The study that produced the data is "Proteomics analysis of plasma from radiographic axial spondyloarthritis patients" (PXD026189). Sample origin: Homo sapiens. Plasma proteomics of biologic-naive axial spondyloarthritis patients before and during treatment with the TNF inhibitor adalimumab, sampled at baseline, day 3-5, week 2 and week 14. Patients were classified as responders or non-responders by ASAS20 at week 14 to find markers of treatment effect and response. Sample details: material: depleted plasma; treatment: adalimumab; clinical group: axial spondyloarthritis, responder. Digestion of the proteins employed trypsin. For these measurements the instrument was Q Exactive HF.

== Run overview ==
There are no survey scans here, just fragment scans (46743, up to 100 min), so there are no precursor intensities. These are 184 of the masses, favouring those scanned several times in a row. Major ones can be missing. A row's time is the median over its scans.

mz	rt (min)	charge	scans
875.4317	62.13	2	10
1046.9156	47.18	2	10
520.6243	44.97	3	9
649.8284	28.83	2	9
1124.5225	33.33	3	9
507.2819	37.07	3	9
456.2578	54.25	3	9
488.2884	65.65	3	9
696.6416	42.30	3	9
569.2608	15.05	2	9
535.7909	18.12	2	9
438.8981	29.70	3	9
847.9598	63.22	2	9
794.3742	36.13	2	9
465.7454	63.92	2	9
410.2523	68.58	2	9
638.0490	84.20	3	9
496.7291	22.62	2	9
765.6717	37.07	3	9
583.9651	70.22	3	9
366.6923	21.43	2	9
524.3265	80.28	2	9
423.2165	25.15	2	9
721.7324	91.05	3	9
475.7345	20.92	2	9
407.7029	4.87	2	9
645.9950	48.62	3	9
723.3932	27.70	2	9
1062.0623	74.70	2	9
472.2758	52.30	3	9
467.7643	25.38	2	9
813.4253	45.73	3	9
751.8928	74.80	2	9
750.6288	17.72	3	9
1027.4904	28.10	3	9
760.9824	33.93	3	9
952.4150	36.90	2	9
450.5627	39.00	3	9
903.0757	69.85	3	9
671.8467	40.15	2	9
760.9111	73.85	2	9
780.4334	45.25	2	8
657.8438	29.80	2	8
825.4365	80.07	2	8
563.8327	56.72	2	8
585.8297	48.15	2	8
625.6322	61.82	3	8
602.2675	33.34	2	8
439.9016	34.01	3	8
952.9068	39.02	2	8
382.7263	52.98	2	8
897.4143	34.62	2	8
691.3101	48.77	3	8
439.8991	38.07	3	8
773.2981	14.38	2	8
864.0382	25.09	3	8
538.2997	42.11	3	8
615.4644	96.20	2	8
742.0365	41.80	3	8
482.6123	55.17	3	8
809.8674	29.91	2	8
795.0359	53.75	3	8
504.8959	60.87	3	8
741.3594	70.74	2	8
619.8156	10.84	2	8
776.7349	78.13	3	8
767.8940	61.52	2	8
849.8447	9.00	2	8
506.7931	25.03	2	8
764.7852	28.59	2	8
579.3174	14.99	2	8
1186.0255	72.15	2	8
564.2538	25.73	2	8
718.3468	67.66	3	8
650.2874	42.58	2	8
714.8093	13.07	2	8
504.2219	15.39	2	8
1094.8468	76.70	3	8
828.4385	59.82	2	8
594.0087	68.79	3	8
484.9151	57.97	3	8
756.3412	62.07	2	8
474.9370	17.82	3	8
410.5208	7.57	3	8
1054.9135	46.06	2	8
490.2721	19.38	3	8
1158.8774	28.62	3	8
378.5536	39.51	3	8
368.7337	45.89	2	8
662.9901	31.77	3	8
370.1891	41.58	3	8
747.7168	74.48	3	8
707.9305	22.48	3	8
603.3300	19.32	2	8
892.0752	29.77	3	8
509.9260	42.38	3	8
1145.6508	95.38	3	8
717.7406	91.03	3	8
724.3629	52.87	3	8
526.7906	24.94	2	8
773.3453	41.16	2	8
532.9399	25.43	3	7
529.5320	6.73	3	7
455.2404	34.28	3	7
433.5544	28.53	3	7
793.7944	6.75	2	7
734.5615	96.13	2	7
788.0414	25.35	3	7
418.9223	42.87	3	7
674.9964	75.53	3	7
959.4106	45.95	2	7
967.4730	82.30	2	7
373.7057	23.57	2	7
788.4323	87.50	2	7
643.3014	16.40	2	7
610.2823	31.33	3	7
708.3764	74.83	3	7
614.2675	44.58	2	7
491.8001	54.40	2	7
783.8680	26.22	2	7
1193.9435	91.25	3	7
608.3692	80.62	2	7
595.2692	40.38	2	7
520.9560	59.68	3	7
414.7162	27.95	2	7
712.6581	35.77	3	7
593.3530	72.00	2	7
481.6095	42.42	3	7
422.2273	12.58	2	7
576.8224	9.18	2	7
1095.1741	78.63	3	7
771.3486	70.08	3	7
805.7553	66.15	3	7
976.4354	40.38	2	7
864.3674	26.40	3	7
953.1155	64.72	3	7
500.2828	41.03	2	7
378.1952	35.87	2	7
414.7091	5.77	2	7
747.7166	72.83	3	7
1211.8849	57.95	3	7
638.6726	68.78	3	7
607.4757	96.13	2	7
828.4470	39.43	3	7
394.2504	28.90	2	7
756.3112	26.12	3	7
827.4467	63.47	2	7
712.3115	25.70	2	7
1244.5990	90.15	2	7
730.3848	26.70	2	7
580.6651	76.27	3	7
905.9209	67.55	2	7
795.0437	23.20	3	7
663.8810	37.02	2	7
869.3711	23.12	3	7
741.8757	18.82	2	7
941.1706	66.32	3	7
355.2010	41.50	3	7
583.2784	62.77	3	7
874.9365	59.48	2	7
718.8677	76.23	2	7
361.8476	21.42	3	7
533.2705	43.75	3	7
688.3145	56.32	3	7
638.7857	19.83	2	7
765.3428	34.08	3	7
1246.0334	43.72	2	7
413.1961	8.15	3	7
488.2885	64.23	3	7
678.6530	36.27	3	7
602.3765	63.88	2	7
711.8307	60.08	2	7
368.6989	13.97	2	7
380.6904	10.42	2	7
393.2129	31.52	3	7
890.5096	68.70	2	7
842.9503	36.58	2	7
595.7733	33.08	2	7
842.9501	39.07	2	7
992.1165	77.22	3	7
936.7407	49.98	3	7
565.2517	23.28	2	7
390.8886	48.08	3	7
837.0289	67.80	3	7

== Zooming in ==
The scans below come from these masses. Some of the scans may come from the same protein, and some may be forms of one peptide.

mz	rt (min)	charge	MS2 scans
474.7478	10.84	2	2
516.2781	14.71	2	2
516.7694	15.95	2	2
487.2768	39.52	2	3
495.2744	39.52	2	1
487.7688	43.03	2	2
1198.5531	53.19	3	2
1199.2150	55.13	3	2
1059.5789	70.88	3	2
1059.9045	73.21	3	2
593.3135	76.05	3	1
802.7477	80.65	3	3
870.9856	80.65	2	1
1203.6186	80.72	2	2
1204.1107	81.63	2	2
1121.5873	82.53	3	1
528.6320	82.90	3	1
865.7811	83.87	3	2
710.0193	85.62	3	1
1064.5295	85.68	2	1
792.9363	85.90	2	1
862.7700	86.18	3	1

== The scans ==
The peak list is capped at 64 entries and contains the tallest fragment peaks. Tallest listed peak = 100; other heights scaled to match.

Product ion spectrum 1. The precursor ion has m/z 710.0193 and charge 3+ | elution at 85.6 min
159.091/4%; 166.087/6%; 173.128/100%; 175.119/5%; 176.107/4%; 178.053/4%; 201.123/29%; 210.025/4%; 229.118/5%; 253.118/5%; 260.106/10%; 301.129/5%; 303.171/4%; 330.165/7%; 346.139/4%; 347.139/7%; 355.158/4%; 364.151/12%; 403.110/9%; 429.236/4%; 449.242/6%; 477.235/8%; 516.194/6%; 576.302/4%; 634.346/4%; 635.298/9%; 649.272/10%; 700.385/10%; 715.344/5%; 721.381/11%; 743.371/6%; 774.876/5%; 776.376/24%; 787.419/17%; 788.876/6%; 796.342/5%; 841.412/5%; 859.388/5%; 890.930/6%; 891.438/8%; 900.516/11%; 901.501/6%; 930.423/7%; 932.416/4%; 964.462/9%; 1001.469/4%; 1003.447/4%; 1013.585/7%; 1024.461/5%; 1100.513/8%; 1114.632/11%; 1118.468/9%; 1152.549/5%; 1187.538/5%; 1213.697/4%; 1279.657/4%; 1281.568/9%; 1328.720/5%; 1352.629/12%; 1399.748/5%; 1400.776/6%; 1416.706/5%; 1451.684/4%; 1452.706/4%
Best match: SLFTDLVAEKDLFHC(+57.02)VSF, 99%
Source protein: Pregnancy zone protein (PZP, P20742)
Matched peaks:
m/z 173.128: a2
m/z 201.123: b2
m/z 1352.629: y11
m/z 364.151: FTD internal
m/z 649.272: y5
m/z 1281.568: y10
m/z 964.462: y16(2+)
m/z 891.438: y15(2+) isotope
m/z 477.235: LFTD internal
m/z 330.165: TDL internal
m/z 347.139: C(+57.02)VS internal
m/z 166.087: y1
m/z 449.242: b4
m/z 890.930: y15(2+)
m/z 1024.461: y8
m/z 253.118: y2
m/z 1152.549: y9
m/z 796.342: y6
m/z 429.236: TDLV internal
m/z 346.139: FTD-H2O internal
m/z 1451.684: y12

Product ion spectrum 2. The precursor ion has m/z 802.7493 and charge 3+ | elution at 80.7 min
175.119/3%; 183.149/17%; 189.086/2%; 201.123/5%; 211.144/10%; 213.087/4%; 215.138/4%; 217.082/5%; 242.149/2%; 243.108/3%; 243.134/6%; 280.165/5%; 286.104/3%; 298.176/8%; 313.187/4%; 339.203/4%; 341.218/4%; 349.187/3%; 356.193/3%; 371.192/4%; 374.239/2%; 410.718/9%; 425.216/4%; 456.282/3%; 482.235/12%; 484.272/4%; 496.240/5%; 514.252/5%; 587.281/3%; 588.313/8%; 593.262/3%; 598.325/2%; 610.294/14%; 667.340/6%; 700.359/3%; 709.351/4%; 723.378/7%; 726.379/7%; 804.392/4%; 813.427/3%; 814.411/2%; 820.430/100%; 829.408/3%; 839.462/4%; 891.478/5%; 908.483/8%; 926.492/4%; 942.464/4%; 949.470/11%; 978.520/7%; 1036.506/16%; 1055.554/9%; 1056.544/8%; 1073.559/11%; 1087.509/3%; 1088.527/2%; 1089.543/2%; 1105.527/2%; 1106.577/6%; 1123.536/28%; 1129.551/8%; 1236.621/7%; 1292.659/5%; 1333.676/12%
Best match: LEAGINQLSFPLSSEPIQGSYR, 99%
Source protein: Pregnancy zone protein (PZP, P20742)
Matched peaks:
m/z 820.430: y7
m/z 1123.536: y10
m/z 183.149: PL-CO internal
m/z 1036.506: y9
m/z 610.294: y5
m/z 1333.676: y12
m/z 482.235: y4
m/z 1073.559: b10
m/z 949.470: y8
m/z 211.144: PL internal
m/z 410.718: y7(2+)
m/z 1055.554: b10-H2O
m/z 908.483: b9-H2O
m/z 298.176: PLS internal
m/z 1056.544: b10-NH3
m/z 726.379: b7
m/z 1236.621: y11
m/z 723.378: y6
m/z 667.340: y12(2+)
m/z 243.134: b2
m/z 217.082: SE internal
m/z 514.252: PLSSE internal
m/z 280.165: PLS-H2O internal
m/z 201.123: LS internal
m/z 484.272: b5
m/z 425.216: y3
m/z 215.138: a2
m/z 709.351: b7-NH3
m/z 926.492: b9
m/z 839.462: b8
m/z 339.203: PIQ internal
m/z 371.192: b4
m/z 593.262: y5-NH3
m/z 356.193: INQ internal
m/z 175.119: y1
m/z 243.108: NQ internal
m/z 456.282: a5
m/z 189.086: SE-CO internal
m/z 242.149: QL internal
m/z 598.325: b6
m/z 1105.527: y10-H2O

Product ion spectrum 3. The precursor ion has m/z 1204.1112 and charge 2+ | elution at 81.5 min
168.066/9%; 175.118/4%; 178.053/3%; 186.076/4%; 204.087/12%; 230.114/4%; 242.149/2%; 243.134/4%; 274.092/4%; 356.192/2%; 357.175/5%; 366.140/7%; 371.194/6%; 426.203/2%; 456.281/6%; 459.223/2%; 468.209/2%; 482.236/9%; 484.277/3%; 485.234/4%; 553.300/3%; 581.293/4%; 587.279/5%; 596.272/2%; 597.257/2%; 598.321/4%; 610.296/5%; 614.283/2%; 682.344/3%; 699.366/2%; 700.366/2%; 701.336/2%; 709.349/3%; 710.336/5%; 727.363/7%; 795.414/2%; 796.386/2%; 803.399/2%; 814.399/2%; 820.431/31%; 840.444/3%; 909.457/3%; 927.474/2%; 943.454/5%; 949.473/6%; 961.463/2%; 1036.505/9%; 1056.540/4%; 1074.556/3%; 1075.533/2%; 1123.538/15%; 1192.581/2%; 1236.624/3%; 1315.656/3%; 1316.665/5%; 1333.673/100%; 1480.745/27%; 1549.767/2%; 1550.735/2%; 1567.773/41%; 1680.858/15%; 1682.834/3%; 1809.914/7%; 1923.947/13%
Relative to scan 2, this peptide measures about 0.98 Da heavier. Recurring here: scan 2's y4, y5, y7, y8, y9, y10, y11 and y12. Moved by the same mass: scan 2's b7 to 727.363, b8 to 840.444, b9 to 927.474, b10 to 1074.556.
Best match: LEAGINQ(+0.98)LSFPLSSEPIQGSYR, 99%
Source protein: Pregnancy zone protein (PZP, P20742)
Matched peaks:
m/z 1333.673: y12
m/z 1567.773: y14
m/z 820.431: y7
m/z 1480.745: y13
m/z 1680.858: y15
m/z 1123.538: y10
m/z 1923.947: y17
m/z 1036.505: y9
m/z 482.236: y4
m/z 727.363: b7
m/z 1809.914: y16
m/z 456.281: a5
m/z 371.194: b4
m/z 949.473: y8
m/z 357.175: INQ(+0.98) internal
m/z 710.336: b7-NH3
m/z 610.296: y5
m/z 598.321: b6
m/z 581.293: b6-NH3
m/z 1056.540: b10-H2O
m/z 175.118: y1
m/z 243.134: b2
m/z 1236.624: y11
m/z 1074.556: b10
m/z 484.277: b5
m/z 1315.656: y12-H2O
m/z 840.444: b8
m/z 709.349: b7-H2O
m/z 242.149: IQ internal
m/z 1549.767: y14-H2O
m/z 356.192: AGIN internal
m/z 927.474: b9
m/z 1550.735: y14-NH3
m/z 699.366: a7
m/z 803.399: y7-NH3

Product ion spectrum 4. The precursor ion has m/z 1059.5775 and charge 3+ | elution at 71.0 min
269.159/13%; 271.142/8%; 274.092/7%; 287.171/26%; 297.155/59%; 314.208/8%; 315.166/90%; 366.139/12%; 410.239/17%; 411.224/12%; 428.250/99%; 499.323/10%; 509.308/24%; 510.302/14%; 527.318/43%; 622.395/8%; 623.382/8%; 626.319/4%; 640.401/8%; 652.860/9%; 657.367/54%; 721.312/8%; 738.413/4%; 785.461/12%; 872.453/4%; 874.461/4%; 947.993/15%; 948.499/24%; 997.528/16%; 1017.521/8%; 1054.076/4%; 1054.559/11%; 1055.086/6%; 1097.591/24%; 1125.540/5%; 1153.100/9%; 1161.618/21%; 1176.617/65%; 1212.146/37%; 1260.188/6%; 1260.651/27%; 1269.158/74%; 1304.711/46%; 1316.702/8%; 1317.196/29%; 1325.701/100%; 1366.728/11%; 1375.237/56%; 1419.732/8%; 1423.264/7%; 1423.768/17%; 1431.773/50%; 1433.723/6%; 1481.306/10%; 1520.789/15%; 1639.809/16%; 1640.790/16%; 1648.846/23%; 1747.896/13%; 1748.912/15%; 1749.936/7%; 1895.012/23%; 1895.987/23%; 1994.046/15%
Best match: NTVLVLNTQSLVFVQTDKPMYKPGQTVR, 99%
Source protein: Pregnancy zone protein (PZP, P20742)
Matched peaks:
m/z 1325.701: y23(2+)
m/z 428.250: b4
m/z 315.166: b3
m/z 1269.158: y22(2+)
m/z 1176.617: y10
m/z 297.155: b3-H2O
m/z 1375.237: y24(2+)
m/z 657.367: y6
m/z 1431.773: y25(2+)
m/z 1304.711: y11
m/z 527.318: b5
m/z 1212.146: y21(2+)
m/z 1317.196: y23-NH3(2+)
m/z 1260.651: y22-NH3(2+)
m/z 287.171: a3
m/z 1097.591: y19(2+)
m/z 948.499: y16(2+) isotope
m/z 509.308: b5-H2O
m/z 1648.846: y14
m/z 1161.618: y20(2+)
m/z 1423.768: y25-NH3(2+) isotope
m/z 410.239: b4-H2O
m/z 997.528: y17(2+)
m/z 947.993: y16(2+)
m/z 1994.046: y17
m/z 1520.789: y13
m/z 411.224: b4-NH3
m/z 785.461: y7
m/z 1366.728: y24-NH3(2+)
m/z 1481.306: y26(2+)
m/z 499.323: a5
m/z 652.860: y11(2+)
m/z 1153.100: y20-NH3(2+)
m/z 640.401: b6
m/z 1316.702: y23-H2O(2+)
m/z 622.395: b6-H2O
m/z 314.208: TVL internal
m/z 1419.732: y12
m/z 1423.264: y25-NH3(2+)
m/z 1054.076: y18(2+)
m/z 874.461: y15(2+)

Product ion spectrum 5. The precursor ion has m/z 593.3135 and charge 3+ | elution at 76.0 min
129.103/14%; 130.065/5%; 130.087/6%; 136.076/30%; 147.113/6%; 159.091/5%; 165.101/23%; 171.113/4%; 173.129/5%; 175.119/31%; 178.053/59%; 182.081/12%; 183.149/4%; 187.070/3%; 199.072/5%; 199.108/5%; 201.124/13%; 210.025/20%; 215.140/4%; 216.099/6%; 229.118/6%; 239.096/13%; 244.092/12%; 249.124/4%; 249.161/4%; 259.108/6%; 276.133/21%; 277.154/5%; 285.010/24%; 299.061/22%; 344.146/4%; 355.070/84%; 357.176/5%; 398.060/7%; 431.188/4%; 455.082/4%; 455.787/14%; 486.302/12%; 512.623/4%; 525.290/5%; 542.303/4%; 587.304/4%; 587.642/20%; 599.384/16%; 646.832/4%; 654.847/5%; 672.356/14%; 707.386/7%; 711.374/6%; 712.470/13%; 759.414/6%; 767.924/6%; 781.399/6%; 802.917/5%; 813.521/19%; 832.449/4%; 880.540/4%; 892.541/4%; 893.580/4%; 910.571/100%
Best match: NELIPLIYLENPRR with a calcium ion in place of two protons (+37.947 Da); the site is not settled, 40%; else something unlisted, 60%
Source protein: Pregnancy zone protein (PZP, P20742), if the peptide is right
Matched peaks:
m/z 175.119: y1
m/z 136.076: immonium Y
m/z 587.642: parent-NH3(3+)
m/z 244.092: b2
m/z 711.374: y11(2+)
m/z 216.099: a2
m/z 767.924: y12(2+)
m/z 759.414: y12-NH3(2+)
m/z 654.847: y10(2+)
m/z 525.290: y4-NH3
m/z 357.176: b3
m/z 832.449: y13(2+)
m/z 587.304: parent-H2O(3+)

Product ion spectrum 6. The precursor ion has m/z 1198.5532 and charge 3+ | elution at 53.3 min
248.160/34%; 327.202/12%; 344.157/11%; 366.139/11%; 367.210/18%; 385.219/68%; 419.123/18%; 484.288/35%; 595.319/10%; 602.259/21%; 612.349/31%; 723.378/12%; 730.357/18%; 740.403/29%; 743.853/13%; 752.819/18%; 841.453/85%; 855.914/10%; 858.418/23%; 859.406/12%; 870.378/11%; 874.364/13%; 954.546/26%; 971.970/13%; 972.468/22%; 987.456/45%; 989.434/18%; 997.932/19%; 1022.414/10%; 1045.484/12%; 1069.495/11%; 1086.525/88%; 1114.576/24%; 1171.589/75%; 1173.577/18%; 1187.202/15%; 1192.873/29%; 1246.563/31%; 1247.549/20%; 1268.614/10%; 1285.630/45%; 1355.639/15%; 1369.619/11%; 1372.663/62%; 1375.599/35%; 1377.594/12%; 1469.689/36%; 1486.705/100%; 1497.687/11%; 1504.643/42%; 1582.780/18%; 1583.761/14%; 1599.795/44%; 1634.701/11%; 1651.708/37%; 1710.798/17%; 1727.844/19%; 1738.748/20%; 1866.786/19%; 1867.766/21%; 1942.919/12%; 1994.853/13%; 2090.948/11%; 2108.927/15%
Best match: VLNC(+57.02)DKQEVC(+57.02)EEFSQQLNSNGC(+57.02)ITQQVHTK, 99%
Source protein: Pregnancy zone protein (PZP, P20742)
Matched peaks:
m/z 1486.705: y13
m/z 1086.525: b9
m/z 841.453: y7
m/z 1171.589: y10
m/z 385.219: y3
m/z 1372.663: y12
m/z 987.456: b8
m/z 1285.630: y11
m/z 1599.795: y14
m/z 1504.643: b12
m/z 1651.708: b13
m/z 1469.689: y13-NH3
m/z 1375.599: b11
m/z 484.288: y4
m/z 248.160: y2
m/z 1246.563: b10
m/z 612.349: y5
m/z 740.403: y6
m/z 1192.873: parent-NH3(3+)
m/z 954.546: y8
m/z 1114.576: y9
m/z 858.418: b7
m/z 972.468: y17(2+) isotope
m/z 602.259: b5
m/z 1738.748: b14
m/z 1866.786: b15
m/z 1727.844: y15
m/z 997.932: b16(2+)
m/z 1582.780: y14-NH3
m/z 989.434: b16-NH3(2+)
m/z 367.210: y3-H2O
m/z 730.357: b6
m/z 752.819: b12(2+)
m/z 419.123: C(+57.02)EE internal
m/z 1710.798: y15-NH3
m/z 1355.639: y12-NH3
m/z 971.970: y17(2+)
m/z 1994.853: b16
m/z 743.853: y13(2+)
m/z 1045.484: b17-H2O(2+)
m/z 1942.919: y17
m/z 327.202: b3
m/z 723.378: y6-NH3
m/z 344.157: SQQ internal
m/z 1634.701: b13-NH3
m/z 1069.495: b9-NH3
m/z 595.319: y5-NH3
m/z 1268.614: y11-NH3
m/z 855.914: y15-NH3(2+)

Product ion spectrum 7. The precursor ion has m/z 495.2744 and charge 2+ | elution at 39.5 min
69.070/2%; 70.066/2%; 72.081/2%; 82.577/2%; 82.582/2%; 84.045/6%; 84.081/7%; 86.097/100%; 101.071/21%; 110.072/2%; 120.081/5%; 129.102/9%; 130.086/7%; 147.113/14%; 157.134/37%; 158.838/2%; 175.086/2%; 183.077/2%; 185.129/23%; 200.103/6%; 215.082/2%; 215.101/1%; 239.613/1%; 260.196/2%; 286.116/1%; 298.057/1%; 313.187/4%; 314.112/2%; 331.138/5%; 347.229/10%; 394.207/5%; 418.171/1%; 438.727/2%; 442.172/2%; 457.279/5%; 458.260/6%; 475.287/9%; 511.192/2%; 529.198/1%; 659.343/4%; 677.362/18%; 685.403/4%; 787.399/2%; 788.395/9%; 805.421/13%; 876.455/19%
Best match: IAQW(+15.99)QSLK, 90%
Source protein: Pregnancy zone protein (PZP, P20742)
Matched peaks:
m/z 86.097: immonium L/I
m/z 157.134: a2
m/z 185.129: b2
m/z 101.071: immonium Q
m/z 876.455: y7
m/z 677.362: y5
m/z 147.113: y1
m/z 805.421: y6
m/z 347.229: y3
m/z 129.102: y1-H2O
m/z 475.287: y4
m/z 788.395: y6-NH3
m/z 84.081: immonium K-NH3
m/z 130.086: y1-NH3
m/z 200.103: AQ internal
m/z 84.045: immonium Q-NH3
m/z 458.260: y4-NH3
m/z 331.138: QW(+15.99) internal
m/z 457.279: y4-H2O
m/z 394.207: y6-H2O(2+)
m/z 313.187: b3
m/z 260.196: y2
m/z 418.171: W(+15.99)QS internal

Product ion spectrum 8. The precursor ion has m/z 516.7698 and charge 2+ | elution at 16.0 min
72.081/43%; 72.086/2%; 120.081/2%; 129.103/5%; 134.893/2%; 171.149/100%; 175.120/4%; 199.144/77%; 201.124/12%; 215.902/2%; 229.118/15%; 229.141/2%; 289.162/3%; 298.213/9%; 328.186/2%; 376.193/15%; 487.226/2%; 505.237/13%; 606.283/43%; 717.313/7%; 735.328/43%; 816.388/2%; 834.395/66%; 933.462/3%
Best match: VVVQ(+0.98)TESGGR, 99%
Source protein: Pregnancy zone protein (PZP, P20742)
Matched peaks:
m/z 171.149: a2
m/z 199.144: b2
m/z 834.395: y8
m/z 735.328: y7
m/z 72.081: immonium V
m/z 606.283: y6
m/z 376.193: y4
m/z 229.118: VQ(+0.98) internal
m/z 505.237: y5
m/z 201.124: VQ(+0.98)-CO internal
m/z 298.213: b3
m/z 717.313: y7-H2O
m/z 175.120: y1
m/z 933.462: y9
m/z 289.162: y3
m/z 328.186: VVQ(+0.98) internal
m/z 816.388: y8-H2O
m/z 487.226: y5-H2O

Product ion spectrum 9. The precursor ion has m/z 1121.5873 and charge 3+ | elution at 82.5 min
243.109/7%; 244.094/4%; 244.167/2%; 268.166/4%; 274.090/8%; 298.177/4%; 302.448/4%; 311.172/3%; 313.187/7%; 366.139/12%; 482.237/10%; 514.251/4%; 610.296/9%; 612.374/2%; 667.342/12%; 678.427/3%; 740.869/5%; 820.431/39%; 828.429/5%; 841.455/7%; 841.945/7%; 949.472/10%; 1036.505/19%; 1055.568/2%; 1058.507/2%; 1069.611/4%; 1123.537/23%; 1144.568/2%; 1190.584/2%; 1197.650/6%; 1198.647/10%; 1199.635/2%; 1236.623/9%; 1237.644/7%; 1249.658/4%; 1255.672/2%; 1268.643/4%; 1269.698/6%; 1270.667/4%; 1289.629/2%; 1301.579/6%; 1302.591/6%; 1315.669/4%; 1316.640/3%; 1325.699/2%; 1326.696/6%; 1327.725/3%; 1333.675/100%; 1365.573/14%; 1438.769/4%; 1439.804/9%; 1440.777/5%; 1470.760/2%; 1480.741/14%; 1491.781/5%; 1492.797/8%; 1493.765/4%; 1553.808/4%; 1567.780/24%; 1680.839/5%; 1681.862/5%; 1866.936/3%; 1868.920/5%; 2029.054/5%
Best match: IAQWQ(+0.98)SLKLEAGINQLSFPLSSEPIQGSYR selected as M+1, 90%
Source protein: Pregnancy zone protein (PZP, P20742)
Matched peaks:
m/z 1333.675: y12
m/z 820.431: y7
m/z 1567.780: y14
m/z 1123.537: y10
m/z 1036.505: y9
m/z 1480.741: y13
m/z 667.342: y12(2+)
m/z 482.237: y4
m/z 1198.647: b10
m/z 949.472: y8
m/z 610.296: y5
m/z 1236.623: y11
m/z 1439.804: b13
m/z 841.455: b15(2+)
m/z 313.187: b3
m/z 243.109: NQ internal
m/z 1269.698: b11
m/z 1326.696: b12
m/z 1680.839: y15
m/z 1681.862: b15
m/z 2029.054: b18
m/z 1440.777: b26(2+)
m/z 740.869: y13(2+)
m/z 828.429: b7
m/z 1315.669: y12-H2O
m/z 514.251: PLSSE internal
m/z 1069.611: b9
m/z 1553.808: b14
m/z 298.177: PLS internal
m/z 1316.640: y12-NH3

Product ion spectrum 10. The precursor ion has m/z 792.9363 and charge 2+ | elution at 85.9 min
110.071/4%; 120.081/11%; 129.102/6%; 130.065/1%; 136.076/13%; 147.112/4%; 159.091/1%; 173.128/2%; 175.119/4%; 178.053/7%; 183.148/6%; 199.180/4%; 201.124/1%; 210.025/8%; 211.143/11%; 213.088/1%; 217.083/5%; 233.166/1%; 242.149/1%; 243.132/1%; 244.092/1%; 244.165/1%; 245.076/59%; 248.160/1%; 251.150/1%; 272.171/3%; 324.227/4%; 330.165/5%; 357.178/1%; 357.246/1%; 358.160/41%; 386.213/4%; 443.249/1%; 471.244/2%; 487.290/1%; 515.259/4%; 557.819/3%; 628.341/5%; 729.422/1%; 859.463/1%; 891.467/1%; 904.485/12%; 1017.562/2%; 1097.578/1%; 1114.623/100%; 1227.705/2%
Best match: N(+0.98)ELIPLIYLENPR, 98%
Source protein: Pregnancy zone protein (PZP, P20742)
Matched peaks:
m/z 1114.623: y9
m/z 245.076: b2
m/z 358.160: b3
m/z 136.076: immonium Y
m/z 904.485: y7
m/z 211.143: IP internal
m/z 183.148: IP-CO internal
m/z 217.083: a2
m/z 330.165: a3
m/z 628.341: y5
m/z 175.119: y1
m/z 386.213: y3
m/z 324.227: LIP internal
m/z 515.259: y4
m/z 272.171: y2
m/z 557.819: y9(2+)
m/z 471.244: b4
m/z 1017.562: y8
m/z 1227.705: y10
m/z 357.178: LEN internal
m/z 443.249: a4
m/z 729.422: PLIYLE internal
m/z 244.092: EN internal
m/z 487.290: PLIY internal
m/z 243.132: EL internal

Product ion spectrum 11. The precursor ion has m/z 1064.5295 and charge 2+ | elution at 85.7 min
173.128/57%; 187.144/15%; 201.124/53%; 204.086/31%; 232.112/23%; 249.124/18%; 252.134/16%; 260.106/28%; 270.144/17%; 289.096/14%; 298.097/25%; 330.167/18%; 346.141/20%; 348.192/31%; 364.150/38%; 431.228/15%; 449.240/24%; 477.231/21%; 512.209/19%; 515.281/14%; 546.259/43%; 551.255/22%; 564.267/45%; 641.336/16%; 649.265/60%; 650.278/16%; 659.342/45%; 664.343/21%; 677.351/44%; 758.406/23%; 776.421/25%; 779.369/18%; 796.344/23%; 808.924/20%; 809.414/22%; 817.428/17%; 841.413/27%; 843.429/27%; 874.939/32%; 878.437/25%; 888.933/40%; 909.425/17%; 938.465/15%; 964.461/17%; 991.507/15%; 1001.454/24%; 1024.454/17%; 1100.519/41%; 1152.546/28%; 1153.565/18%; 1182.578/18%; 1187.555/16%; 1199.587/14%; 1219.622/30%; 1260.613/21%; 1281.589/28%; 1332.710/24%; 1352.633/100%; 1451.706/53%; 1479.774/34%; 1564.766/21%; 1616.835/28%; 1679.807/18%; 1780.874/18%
The same neutral mass as scan 1, in a different charge state and at about the same time. Shared peaks include that scan's b4, y6, y8, y9, y10, y11, y12 and y16(2+).
Best match: SLFTDLVAEKDLFHC(+57.02)VSF, 99%
Source protein: Pregnancy zone protein (PZP, P20742)
Matched peaks:
m/z 1352.633: y11
m/z 173.128: a2
m/z 1451.706: y12
m/z 201.124: b2
m/z 659.342: b6-H2O
m/z 564.267: b5
m/z 677.351: b6
m/z 546.259: b5-H2O
m/z 888.933: b15(2+)
m/z 364.150: FTD internal
m/z 1479.774: b13
m/z 348.192: b3
m/z 1219.622: b11
m/z 260.106: C(+57.02)V internal
m/z 1616.835: b14
m/z 1281.589: y10
m/z 1152.546: y9
m/z 776.421: b7
m/z 298.097: HC(+57.02) internal
m/z 1332.710: b12
m/z 449.240: b4
m/z 232.112: C(+57.02)V-CO internal
m/z 758.406: b7-H2O
m/z 796.344: y6
m/z 1564.766: y13
m/z 477.231: LFTD internal
m/z 808.924: b14(2+)
m/z 346.141: FTD-H2O internal
m/z 512.209: y4
m/z 330.167: TDL internal
m/z 1679.807: y14
m/z 1780.874: y15
m/z 249.124: FT internal
m/z 1024.454: y8
m/z 909.425: y7
m/z 964.461: y16(2+)
m/z 938.465: b16(2+)
m/z 431.228: b4-H2O

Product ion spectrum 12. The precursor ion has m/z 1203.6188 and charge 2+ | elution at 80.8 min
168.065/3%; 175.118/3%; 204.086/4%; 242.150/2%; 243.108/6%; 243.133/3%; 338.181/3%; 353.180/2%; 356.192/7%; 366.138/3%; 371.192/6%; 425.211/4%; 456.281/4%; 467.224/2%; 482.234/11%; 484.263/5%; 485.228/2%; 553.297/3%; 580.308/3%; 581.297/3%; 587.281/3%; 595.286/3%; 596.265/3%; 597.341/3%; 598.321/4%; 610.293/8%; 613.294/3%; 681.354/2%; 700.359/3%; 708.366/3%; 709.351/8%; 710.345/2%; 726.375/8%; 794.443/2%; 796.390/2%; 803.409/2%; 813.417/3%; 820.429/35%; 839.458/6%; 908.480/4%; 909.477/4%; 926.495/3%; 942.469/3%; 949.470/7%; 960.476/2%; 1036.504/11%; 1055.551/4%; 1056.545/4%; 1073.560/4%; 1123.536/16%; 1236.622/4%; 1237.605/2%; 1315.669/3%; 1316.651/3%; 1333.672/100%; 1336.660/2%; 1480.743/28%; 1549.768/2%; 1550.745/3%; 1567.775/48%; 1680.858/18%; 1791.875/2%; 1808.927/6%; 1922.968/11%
Same neutral mass as scan 2, in a different charge state and at about the same time. Recurring here: scan 2's y4, y5, y7, y8, y9, y10, y11 and y12.
Best match: LEAGINQLSFPLSSEPIQGSYR, 99%
Source protein: Pregnancy zone protein (PZP, P20742)
Matched peaks:
m/z 1333.672: y12
m/z 1567.775: y14
m/z 820.429: y7
m/z 1480.743: y13
m/z 1680.858: y15
m/z 1123.536: y10
m/z 1036.504: y9
m/z 482.234: y4
m/z 1922.968: y17
m/z 610.293: y5
m/z 709.351: b7-NH3
m/z 726.375: b7
m/z 356.192: INQ internal
m/z 949.470: y8
m/z 839.458: b8
m/z 371.192: b4
m/z 243.108: NQ internal
m/z 1808.927: y16
m/z 1056.545: b10-NH3
m/z 1055.551: b10-H2O
m/z 425.211: y3
m/z 598.321: b6
m/z 1236.622: y11
m/z 1073.560: b10
m/z 909.477: b9-NH3
m/z 908.480: b9-H2O
m/z 1316.651: y12-NH3
m/z 175.118: y1
m/z 580.308: b6-H2O
m/z 1315.669: y12-H2O
m/z 581.297: b6-NH3
m/z 708.366: b7-H2O
m/z 243.133: b2
m/z 926.495: b9
m/z 338.181: y2
m/z 1550.745: y14-NH3
m/z 1549.768: y14-H2O
m/z 242.150: QL internal
m/z 1791.875: y16-NH3
m/z 803.409: y7-NH3
m/z 353.180: b4-H2O

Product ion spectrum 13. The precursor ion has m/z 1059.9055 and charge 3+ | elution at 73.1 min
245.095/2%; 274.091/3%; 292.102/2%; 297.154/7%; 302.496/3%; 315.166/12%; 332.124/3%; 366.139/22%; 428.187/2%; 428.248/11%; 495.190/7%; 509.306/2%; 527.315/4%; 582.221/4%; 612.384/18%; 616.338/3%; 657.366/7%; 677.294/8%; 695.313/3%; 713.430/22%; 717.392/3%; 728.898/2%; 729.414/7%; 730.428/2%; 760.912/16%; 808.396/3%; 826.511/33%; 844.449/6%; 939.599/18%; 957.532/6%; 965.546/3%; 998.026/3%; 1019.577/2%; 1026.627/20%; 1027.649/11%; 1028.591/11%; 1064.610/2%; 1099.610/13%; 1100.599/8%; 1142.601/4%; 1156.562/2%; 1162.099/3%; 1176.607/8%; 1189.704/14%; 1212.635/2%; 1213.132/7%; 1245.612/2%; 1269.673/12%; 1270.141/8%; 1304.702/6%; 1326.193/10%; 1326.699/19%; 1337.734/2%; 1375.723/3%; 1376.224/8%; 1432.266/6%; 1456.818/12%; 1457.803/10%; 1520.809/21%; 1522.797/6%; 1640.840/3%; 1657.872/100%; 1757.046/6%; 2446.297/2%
Relative to scan 4, this peptide measures about 0.98 Da heavier. The peaks in common include that scan's b3, b4, b5, y6, y10, y11 and y13. Shifted by that mass, divided by the ion's charge: that scan's y17(2+) to 998.026, y20(2+) to 1162.099, y21(2+) to 1212.635, y22(2+) to 1269.673, y23(2+) to 1326.193.
Best match: NTVLVLNTQSLVFVQ(+0.98)TDKPMYKPGQTVR, 80%; else something unlisted, 20%
Source protein: Pregnancy zone protein (PZP, P20742), if the peptide is right
Matched peaks:
m/z 1520.809: y13
m/z 1326.699: y23(2+) isotope
m/z 760.912: y13(2+)
m/z 1269.673: y22(2+)
m/z 315.166: b3
m/z 428.248: b4
m/z 1326.193: y23(2+)
m/z 1376.224: y24(2+) isotope
m/z 1176.607: y10
m/z 657.366: y6
m/z 297.154: b3-H2O
m/z 1304.702: y11
m/z 1432.266: y25(2+)
m/z 527.315: b5
m/z 965.546: b9-H2O
m/z 1375.723: y24(2+)
m/z 1162.099: y20(2+)
m/z 998.026: y17(2+)
m/z 1212.635: y21(2+)
m/z 509.306: b5-H2O

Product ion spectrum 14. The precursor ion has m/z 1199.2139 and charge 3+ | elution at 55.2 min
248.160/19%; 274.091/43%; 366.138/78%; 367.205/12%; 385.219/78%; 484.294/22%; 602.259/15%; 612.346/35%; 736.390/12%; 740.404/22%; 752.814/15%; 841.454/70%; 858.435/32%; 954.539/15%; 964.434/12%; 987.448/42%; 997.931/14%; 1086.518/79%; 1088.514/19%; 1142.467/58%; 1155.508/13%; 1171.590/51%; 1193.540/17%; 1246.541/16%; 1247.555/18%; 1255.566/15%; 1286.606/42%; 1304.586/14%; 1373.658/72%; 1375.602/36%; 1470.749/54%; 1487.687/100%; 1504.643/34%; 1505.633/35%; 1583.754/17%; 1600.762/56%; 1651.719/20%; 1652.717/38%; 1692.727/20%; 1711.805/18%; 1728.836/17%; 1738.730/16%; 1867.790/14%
Best match: VLNC(+57.02)DKQEVC(+57.02)EEFSQQLNSN(+0.98)GC(+57.02)ITQQVHTK selected as M+1, 90%
Source protein: Pregnancy zone protein (PZP, P20742)
Matched peaks:
m/z 1487.687: y13
m/z 1086.518: b9
m/z 385.219: y3
m/z 1373.658: y12
m/z 841.454: y7
m/z 1600.762: y14
m/z 1171.590: y10
m/z 987.448: b8
m/z 1286.606: y11
m/z 1652.717: b13 isotope
m/z 1375.602: b11
m/z 612.346: y5
m/z 1504.643: b12
m/z 740.404: y6
m/z 484.294: y4
m/z 1651.719: b13
m/z 248.160: y2
m/z 1711.805: y15-NH3
m/z 1247.555: b10 isotope
m/z 1728.836: y15
m/z 1583.754: y14-NH3
m/z 1246.541: b10
m/z 1738.730: b14
m/z 752.814: b12(2+)
m/z 602.259: b5
m/z 954.539: y8
m/z 997.931: b16(2+)
m/z 1304.586: y22(2+)
m/z 367.205: y3-H2O

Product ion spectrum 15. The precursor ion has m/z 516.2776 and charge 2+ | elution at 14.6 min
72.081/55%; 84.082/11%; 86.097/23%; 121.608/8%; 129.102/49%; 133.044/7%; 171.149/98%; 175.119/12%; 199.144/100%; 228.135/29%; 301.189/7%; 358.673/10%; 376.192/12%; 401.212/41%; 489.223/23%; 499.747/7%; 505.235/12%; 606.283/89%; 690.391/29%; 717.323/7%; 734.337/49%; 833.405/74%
Against scan 8, the neutral mass is about 0.98 Da lighter. The peaks in common include that scan's b2, y1, y4, y5 and y6. Moved by the same mass: that scan's y7 to 734.337, y8 to 833.405.
Best match: VVVQTESGGR, 99%
Source protein: Pregnancy zone protein (PZP, P20742)
Matched peaks:
m/z 199.144: b2
m/z 171.149: a2
m/z 606.283: y6
m/z 833.405: y8
m/z 72.081: immonium V
m/z 734.337: y7
m/z 228.135: VQ internal
m/z 376.192: y4
m/z 505.235: y5
m/z 175.119: y1
m/z 358.673: y7-H2O(2+)
m/z 717.323: y7-NH3

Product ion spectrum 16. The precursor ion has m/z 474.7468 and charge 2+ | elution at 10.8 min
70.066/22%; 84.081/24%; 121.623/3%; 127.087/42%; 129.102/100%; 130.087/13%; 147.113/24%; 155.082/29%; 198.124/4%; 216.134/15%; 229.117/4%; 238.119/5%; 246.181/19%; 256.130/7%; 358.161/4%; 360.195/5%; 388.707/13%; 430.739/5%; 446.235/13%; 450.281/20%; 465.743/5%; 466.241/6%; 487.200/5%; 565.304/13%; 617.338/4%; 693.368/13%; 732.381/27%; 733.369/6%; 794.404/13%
Best match: GPTQDFRK, 99%
Source protein: Pregnancy zone protein (PZP, P20742)
Matched peaks:
m/z 129.102: y1-H2O
m/z 127.087: a2
m/z 155.082: b2
m/z 84.081: immonium K-NH3
m/z 147.113: y1
m/z 70.066: immonium P
m/z 450.281: y3
m/z 565.304: y4
m/z 693.368: y5
m/z 130.087: y1-NH3
m/z 446.235: y7(2+)
m/z 388.707: y6-H2O(2+)
m/z 794.404: y6
m/z 256.130: b3
m/z 466.241: parent-NH3(2+)
m/z 238.119: b3-H2O
m/z 465.743: parent-H2O(2+)

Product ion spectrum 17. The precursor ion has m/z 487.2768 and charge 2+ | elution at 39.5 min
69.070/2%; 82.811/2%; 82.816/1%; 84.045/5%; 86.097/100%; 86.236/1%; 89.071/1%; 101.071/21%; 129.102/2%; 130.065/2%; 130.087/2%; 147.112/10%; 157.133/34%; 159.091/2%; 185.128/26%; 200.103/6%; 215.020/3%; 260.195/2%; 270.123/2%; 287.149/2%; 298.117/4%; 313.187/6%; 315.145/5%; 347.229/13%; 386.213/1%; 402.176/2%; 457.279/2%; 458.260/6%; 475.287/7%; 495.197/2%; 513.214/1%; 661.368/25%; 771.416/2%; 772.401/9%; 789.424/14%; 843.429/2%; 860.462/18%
Relative to scan 7, this peptide measures about 16.00 Da lighter. Shared peaks include that scan's b2, b3, y1, y2, y3 and y4. Shifted by that mass: scan 7's y5 to 661.368, y6 to 789.424, y7 to 860.462.
Best match: IAQWQSLK, 99%
Source protein: Pregnancy zone protein (PZP, P20742)
Matched peaks:
m/z 86.097: immonium L/I
m/z 157.133: a2
m/z 185.128: b2
m/z 661.368: y5
m/z 101.071: immonium Q
m/z 860.462: y7
m/z 789.424: y6
m/z 347.229: y3
m/z 147.112: y1
m/z 772.401: y6-NH3
m/z 475.287: y4
m/z 458.260: y4-NH3
m/z 200.103: AQ internal
m/z 313.187: b3
m/z 315.145: QW internal
m/z 84.045: immonium Q-NH3
m/z 843.429: y7-NH3
m/z 130.087: y1-NH3
m/z 129.102: y1-H2O
m/z 457.279: y4-H2O
m/z 159.091: immonium W
m/z 287.149: QW-CO internal
m/z 771.416: y6-H2O
m/z 260.195: y2
m/z 402.176: WQS internal
m/z 386.213: y6-H2O(2+)

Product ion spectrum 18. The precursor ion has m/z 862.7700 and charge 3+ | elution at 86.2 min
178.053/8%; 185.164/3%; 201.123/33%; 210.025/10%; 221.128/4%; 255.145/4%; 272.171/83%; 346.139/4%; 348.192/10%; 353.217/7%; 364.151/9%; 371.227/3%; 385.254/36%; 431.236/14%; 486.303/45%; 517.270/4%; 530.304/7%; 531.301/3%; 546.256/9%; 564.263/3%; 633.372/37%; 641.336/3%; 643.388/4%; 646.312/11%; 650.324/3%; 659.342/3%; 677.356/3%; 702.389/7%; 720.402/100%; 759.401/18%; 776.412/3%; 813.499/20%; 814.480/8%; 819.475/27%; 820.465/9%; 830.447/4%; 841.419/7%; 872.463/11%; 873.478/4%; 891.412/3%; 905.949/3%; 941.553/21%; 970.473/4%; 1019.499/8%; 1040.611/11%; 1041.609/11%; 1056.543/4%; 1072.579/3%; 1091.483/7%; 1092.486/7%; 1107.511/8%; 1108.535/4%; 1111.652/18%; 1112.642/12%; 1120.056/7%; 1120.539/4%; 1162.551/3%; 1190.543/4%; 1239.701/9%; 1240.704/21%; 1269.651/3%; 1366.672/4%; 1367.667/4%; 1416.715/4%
Compared with scan 11, this peptide measures about 458.24 Da heavier. The peaks in common include that scan's b2, b3, b5, b6 and b7. Moved by the same mass: that scan's y4 to 970.473 (y8 here), y7 to 1367.667 (y11 here).
Best match: SLFTDLVAEKDLFHC(+47.98)VSFTLPR, 90%
Source protein: Pregnancy zone protein (PZP, P20742)
Matched peaks:
m/z 720.402: y6
m/z 272.171: y2
m/z 486.303: y4
m/z 633.372: y5
m/z 385.254: y3
m/z 201.123: b2
m/z 819.475: y7
m/z 431.236: b4-H2O
m/z 348.192: b3
m/z 546.256: b5-H2O
m/z 364.151: FTD internal
m/z 1107.511: y9
m/z 702.389: y6-H2O
m/z 1120.056: y19(2+)
m/z 255.145: y2-NH3
m/z 1367.667: y11
m/z 346.139: FTD-H2O internal
m/z 970.473: y8
m/z 564.263: b5
m/z 677.356: b6
m/z 905.949: y15(2+)
m/z 776.412: b7
m/z 659.342: b6-H2O

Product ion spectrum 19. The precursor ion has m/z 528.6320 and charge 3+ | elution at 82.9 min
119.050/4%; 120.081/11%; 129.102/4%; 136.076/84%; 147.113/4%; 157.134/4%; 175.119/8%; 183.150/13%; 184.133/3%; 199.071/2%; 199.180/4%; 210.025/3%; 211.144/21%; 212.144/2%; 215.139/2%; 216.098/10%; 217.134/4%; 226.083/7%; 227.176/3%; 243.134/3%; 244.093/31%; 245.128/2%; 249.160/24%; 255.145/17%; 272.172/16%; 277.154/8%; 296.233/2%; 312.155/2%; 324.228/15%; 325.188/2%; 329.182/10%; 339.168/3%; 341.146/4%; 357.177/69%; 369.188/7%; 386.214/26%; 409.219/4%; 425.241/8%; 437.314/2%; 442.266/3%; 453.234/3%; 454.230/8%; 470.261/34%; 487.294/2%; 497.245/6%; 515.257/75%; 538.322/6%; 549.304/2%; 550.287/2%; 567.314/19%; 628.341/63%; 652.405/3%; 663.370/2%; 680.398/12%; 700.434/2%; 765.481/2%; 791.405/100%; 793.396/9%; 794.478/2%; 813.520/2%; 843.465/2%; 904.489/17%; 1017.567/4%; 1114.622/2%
Against scan 10, this peptide measures about 0.98 Da lighter. The peaks in common include that scan's y1, y2, y3, y4, y5, y7, y8 and y9. Moved by the same mass: scan 10's b2 to 244.093, b3 to 357.177, b4 to 470.261.
Best match: NELIPLIYLENPR, 99%
Source protein: Pregnancy zone protein (PZP, P20742)
Matched peaks:
m/z 791.405: y6
m/z 136.076: immonium Y
m/z 515.257: y4
m/z 357.177: b3
m/z 628.341: y5
m/z 470.261: b4
m/z 244.093: b2
m/z 386.214: y3
m/z 249.160: IY-CO internal
m/z 211.144: IP internal
m/z 567.314: b5
m/z 904.489: y7
m/z 255.145: y2-NH3
m/z 272.172: y2
m/z 324.228: LIP internal
m/z 183.150: IP-CO internal
m/z 680.398: b6
m/z 216.098: a2
m/z 329.182: a3
m/z 175.119: y1
m/z 454.230: LENP internal
m/z 277.154: IY internal
m/z 226.083: b2-H2O
m/z 369.188: y3-NH3
m/z 497.245: y4-H2O
m/z 1017.567: y8
m/z 199.180: LI-CO internal
m/z 341.146: ENP internal
m/z 442.266: a4
m/z 227.176: LI internal
m/z 652.405: a6
m/z 453.234: b4-NH3
m/z 243.134: EL internal
m/z 339.168: b3-H2O
m/z 215.139: EL-CO internal
m/z 1114.622: y9
m/z 487.294: PLIY internal
m/z 550.287: b5-NH3
m/z 663.370: b6-NH3
m/z 549.304: b5-H2O
m/z 437.314: LIPL internal

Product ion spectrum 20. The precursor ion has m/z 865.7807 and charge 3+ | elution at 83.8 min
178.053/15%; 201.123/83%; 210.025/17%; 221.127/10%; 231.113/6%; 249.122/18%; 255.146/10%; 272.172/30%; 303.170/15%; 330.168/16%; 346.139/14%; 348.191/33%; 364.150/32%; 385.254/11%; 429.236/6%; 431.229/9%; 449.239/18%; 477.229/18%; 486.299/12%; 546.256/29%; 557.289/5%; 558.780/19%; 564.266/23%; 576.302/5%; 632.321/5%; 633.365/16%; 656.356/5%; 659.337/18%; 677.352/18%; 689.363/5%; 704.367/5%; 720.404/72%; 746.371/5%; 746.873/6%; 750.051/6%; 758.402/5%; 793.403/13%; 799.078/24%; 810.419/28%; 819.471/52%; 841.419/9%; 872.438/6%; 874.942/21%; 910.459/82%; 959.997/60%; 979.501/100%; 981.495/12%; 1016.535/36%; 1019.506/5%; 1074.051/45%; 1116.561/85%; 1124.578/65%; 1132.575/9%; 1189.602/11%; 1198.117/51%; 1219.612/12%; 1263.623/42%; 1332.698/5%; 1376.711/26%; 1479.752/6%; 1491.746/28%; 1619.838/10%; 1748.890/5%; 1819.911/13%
Relative to scan 18, the neutral mass is about 9.03 Da heavier. The peaks in common include scan 18's b5, b6, y2, y3, y4, y5, y6 and y7. Shifted by that mass, divided by the ion's charge: that scan's y8 to 979.501, y9 to 1116.561, y11 to 1376.711, y15(2+) to 910.459, y19(2+) to 1124.578.
Best match: SLFTDLVAEKDLFHC(+57.02)VSFTLPR, 99%
Source protein: Pregnancy zone protein (PZP, P20742)
Matched peaks:
m/z 979.501: y8
m/z 1116.561: y9
m/z 201.123: b2
m/z 910.459: y15(2+)
m/z 720.404: y6
m/z 1124.578: y19(2+)
m/z 959.997: y16(2+)
m/z 819.471: y7
m/z 1198.117: y20(2+)
m/z 1074.051: y18(2+)
m/z 1263.623: y10
m/z 1016.535: y17(2+)
m/z 348.191: b3
m/z 364.150: FTD internal
m/z 272.172: y2
m/z 546.256: b5-H2O
m/z 1491.746: y12
m/z 810.419: y13(2+)
m/z 1376.711: y11
m/z 799.078: y20(3+)
m/z 564.266: b5
m/z 874.942: y14(2+)
m/z 558.780: y9(2+)
m/z 677.352: b6
m/z 659.337: b6-H2O
m/z 449.239: b4
m/z 249.122: FT internal
m/z 633.365: y5
m/z 330.168: TDL internal
m/z 346.139: FTD-H2O internal
m/z 1819.911: y15
m/z 486.299: y4
m/z 1219.612: b11
m/z 1189.602: y20-NH3(2+)
m/z 385.254: y3
m/z 1619.838: y13
m/z 255.146: y2-NH3
m/z 221.127: FT-CO internal
m/z 431.229: b4-H2O
m/z 429.236: TDLV internal
m/z 231.113: FT-H2O internal
m/z 746.873: y12(2+) isotope
m/z 750.051: y19(3+)
m/z 1479.752: b13
m/z 746.371: y12(2+)
m/z 758.402: b7-H2O
m/z 632.321: y10(2+)
m/z 1332.698: b12
m/z 1748.890: y14

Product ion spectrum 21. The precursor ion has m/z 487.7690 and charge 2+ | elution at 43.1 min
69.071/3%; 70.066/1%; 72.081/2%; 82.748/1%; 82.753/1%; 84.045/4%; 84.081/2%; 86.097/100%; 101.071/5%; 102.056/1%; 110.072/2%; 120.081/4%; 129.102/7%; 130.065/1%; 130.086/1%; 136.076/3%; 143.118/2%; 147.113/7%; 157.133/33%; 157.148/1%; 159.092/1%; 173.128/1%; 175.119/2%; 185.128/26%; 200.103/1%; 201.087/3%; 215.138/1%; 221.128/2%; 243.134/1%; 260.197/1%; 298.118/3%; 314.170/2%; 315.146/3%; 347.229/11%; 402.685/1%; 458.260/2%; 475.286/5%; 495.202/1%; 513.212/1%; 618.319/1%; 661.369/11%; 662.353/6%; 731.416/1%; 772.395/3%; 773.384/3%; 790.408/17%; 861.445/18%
Compared with scan 17, this peptide measures about 0.98 Da heavier. Recurring here: that scan's b2, y1, y2, y3, y4 and y5. Shifted by that mass: that scan's b3 to 314.170, y6 to 790.408, y7 to 861.445.
Best match: IAQ(+0.98)WQSLK, 99%
Source protein: Pregnancy zone protein (PZP, P20742)
Matched peaks:
m/z 86.097: immonium L/I
m/z 157.133: a2
m/z 185.128: b2
m/z 861.445: y7
m/z 790.408: y6
m/z 347.229: y3
m/z 661.369: y5
m/z 147.113: y1
m/z 129.102: y1-H2O
m/z 101.071: immonium Q
m/z 475.286: y4
m/z 84.045: immonium Q-NH3
m/z 201.087: AQ(+0.98) internal
m/z 315.146: WQ internal
m/z 773.384: y6-NH3
m/z 772.395: y6-H2O
m/z 458.260: y4-NH3
m/z 84.081: immonium K-NH3
m/z 314.170: b3
m/z 159.092: immonium W
m/z 260.197: y2
m/z 130.086: y1-NH3

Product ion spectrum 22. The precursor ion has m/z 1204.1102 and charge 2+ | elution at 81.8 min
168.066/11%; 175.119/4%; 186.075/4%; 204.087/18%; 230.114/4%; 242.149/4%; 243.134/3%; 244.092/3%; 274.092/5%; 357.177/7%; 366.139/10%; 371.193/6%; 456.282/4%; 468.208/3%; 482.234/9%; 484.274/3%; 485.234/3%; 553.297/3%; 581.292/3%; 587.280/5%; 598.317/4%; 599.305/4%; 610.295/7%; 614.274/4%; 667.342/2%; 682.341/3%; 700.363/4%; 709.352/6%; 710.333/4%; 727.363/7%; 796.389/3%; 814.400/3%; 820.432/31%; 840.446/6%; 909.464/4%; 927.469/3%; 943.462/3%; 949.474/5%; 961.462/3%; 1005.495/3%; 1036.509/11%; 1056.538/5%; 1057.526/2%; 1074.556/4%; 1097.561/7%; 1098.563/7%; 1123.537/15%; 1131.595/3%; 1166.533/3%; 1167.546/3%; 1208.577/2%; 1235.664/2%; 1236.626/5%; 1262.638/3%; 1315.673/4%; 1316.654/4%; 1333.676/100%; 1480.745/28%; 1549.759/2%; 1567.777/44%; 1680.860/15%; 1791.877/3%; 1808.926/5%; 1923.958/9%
The same precursor as scan 3 and at about the same time. A modification may sit on another residue here, which would move the fragments between the two sites. Shared peaks include that scan's y9, y10, y11, y12, y13, y14, y15 and y17.
Best match: LEAGIN(+0.98)QLSFPLSSEPIQGSYR, 95%
Source protein: Pregnancy zone protein (PZP, P20742)
Matched peaks:
m/z 1333.676: y12
m/z 1567.777: y14
m/z 820.432: y7
m/z 1480.745: y13
m/z 1123.537: y10
m/z 1680.860: y15
m/z 1036.509: y9
m/z 482.234: y4
m/z 1923.958: y17
m/z 727.363: b7
m/z 357.177: IN(+0.98)Q internal
m/z 610.295: y5
m/z 840.446: b8
m/z 371.193: b4
m/z 709.352: b7-H2O
m/z 949.474: y8
m/z 1056.538: b10-H2O
m/z 1236.626: y11
m/z 1808.926: y16
m/z 175.119: y1
m/z 456.282: a5
m/z 909.464: b9-H2O
m/z 1316.654: y12-NH3
m/z 599.305: b6
m/z 1074.556: b10
m/z 1315.673: y12-H2O
m/z 710.333: b7-NH3
m/z 242.149: QL internal
m/z 243.134: b2
m/z 484.274: b5
m/z 244.092: N(+0.98)Q internal
m/z 581.292: b6-H2O
m/z 667.342: y12(2+)
m/z 1057.526: b10-NH3
m/z 1549.759: y14-H2O

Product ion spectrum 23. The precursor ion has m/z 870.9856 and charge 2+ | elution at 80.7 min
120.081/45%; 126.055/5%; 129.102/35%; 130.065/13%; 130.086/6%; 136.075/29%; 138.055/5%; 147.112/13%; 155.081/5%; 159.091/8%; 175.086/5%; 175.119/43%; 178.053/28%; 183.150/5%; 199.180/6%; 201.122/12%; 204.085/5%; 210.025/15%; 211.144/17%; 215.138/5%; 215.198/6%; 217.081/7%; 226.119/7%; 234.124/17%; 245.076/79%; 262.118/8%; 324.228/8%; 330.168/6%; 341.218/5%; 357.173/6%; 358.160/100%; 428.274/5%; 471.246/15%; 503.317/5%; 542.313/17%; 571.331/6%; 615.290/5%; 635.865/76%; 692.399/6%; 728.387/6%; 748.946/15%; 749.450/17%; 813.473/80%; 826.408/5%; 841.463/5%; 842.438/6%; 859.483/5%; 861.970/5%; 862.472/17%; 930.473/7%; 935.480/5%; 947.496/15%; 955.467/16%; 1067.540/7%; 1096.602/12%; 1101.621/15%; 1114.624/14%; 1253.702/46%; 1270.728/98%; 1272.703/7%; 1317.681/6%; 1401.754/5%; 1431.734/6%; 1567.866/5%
Compared with scan 10, this peptide measures about 156.10 Da heavier. Recurring here: that scan's b2, b3, b4 and y1. Moved by the same mass, divided by the ion's charge: that scan's y2 to 428.274 (y3 here), y3 to 542.313 (y4 here), y9 to 1270.728 (y10 here), y9(2+) to 635.865 (y10(2+) here).
Best match: N(+0.98)ELIPLIYLENPRR, 99%
Source protein: Pregnancy zone protein (PZP, P20742)
Matched peaks:
m/z 358.160: b3
m/z 1270.728: y10
m/z 813.473: y13(2+)
m/z 245.076: b2
m/z 635.865: y10(2+)
m/z 1253.702: y10-NH3
m/z 175.119: y1
m/z 136.075: immonium Y
m/z 211.144: IP internal
m/z 862.472: parent-NH3(2+)
m/z 542.313: y4
m/z 749.450: y12(2+) isotope
m/z 748.946: y12(2+)
m/z 471.246: b4
m/z 947.496: y7
m/z 324.228: LIP internal
m/z 217.081: a2
m/z 930.473: y7-NH3
m/z 330.168: a3
m/z 357.173: LEN internal
m/z 692.399: y11(2+)
m/z 861.970: parent-H2O(2+)
m/z 428.274: y3
m/z 183.150: IP-CO internal

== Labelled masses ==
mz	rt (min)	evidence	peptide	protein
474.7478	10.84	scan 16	GPTQDFRK	PZP
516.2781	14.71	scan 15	VVVQTESGGR	PZP
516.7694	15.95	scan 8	VVVQ(+0.98)TESGGR	PZP
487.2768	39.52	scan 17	IAQWQSLK	PZP
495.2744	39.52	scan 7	IAQW(+15.99)QSLK	PZP
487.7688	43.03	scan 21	IAQ(+0.98)WQSLK	PZP
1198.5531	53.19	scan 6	VLNC(+57.02)DKQEVC(+57.02)EEFSQQLNSNGC(+57.02)ITQQVHTK	PZP
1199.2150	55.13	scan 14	VLNC(+57.02)DKQEVC(+57.02)EEFSQQLNSN(+0.98)GC(+57.02)ITQQVHTK selected as M+1	PZP
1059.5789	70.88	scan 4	NTVLVLNTQSLVFVQTDKPMYKPGQTVR	PZP
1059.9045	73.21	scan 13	NTVLVLNTQSLVFVQ(+0.98)TDKPMYKPGQTVR (uncertain)	PZP, if the peptide is right
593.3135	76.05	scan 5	NELIPLIYLENPRR with a calcium ion in place of two protons (+37.947 Da); the site is not settled (only a guess)	PZP, if the peptide is right
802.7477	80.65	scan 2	LEAGINQLSFPLSSEPIQGSYR	PZP
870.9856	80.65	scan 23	N(+0.98)ELIPLIYLENPRR	PZP
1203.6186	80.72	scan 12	LEAGINQLSFPLSSEPIQGSYR	PZP
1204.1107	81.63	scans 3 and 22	LEAGINQ(+0.98)LSFPLSSEPIQGSYR	PZP
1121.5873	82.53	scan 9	IAQWQ(+0.98)SLKLEAGINQLSFPLSSEPIQGSYR selected as M+1	PZP
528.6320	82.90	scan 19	NELIPLIYLENPR	PZP
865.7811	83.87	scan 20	SLFTDLVAEKDLFHC(+57.02)VSFTLPR	PZP
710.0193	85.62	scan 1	SLFTDLVAEKDLFHC(+57.02)VSF	PZP
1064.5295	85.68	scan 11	SLFTDLVAEKDLFHC(+57.02)VSF	PZP
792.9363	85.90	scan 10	N(+0.98)ELIPLIYLENPR	PZP
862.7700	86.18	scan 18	SLFTDLVAEKDLFHC(+47.98)VSFTLPR	PZP

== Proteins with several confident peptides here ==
- Scans 1, 2, 3, 4, 6, 7, 8, 9, 10, 11, 12, 14, 15, 16, 17, 18, 19, 20, 21, 22 and 23: 11 peptides of Pregnancy zone protein (PZP, P20742). These scans cover residues 71-92, 108-115, 117-144, 158-171, 174-213 and 274-303 of its 1482 residues. Scans 5 and 13 may belong here too.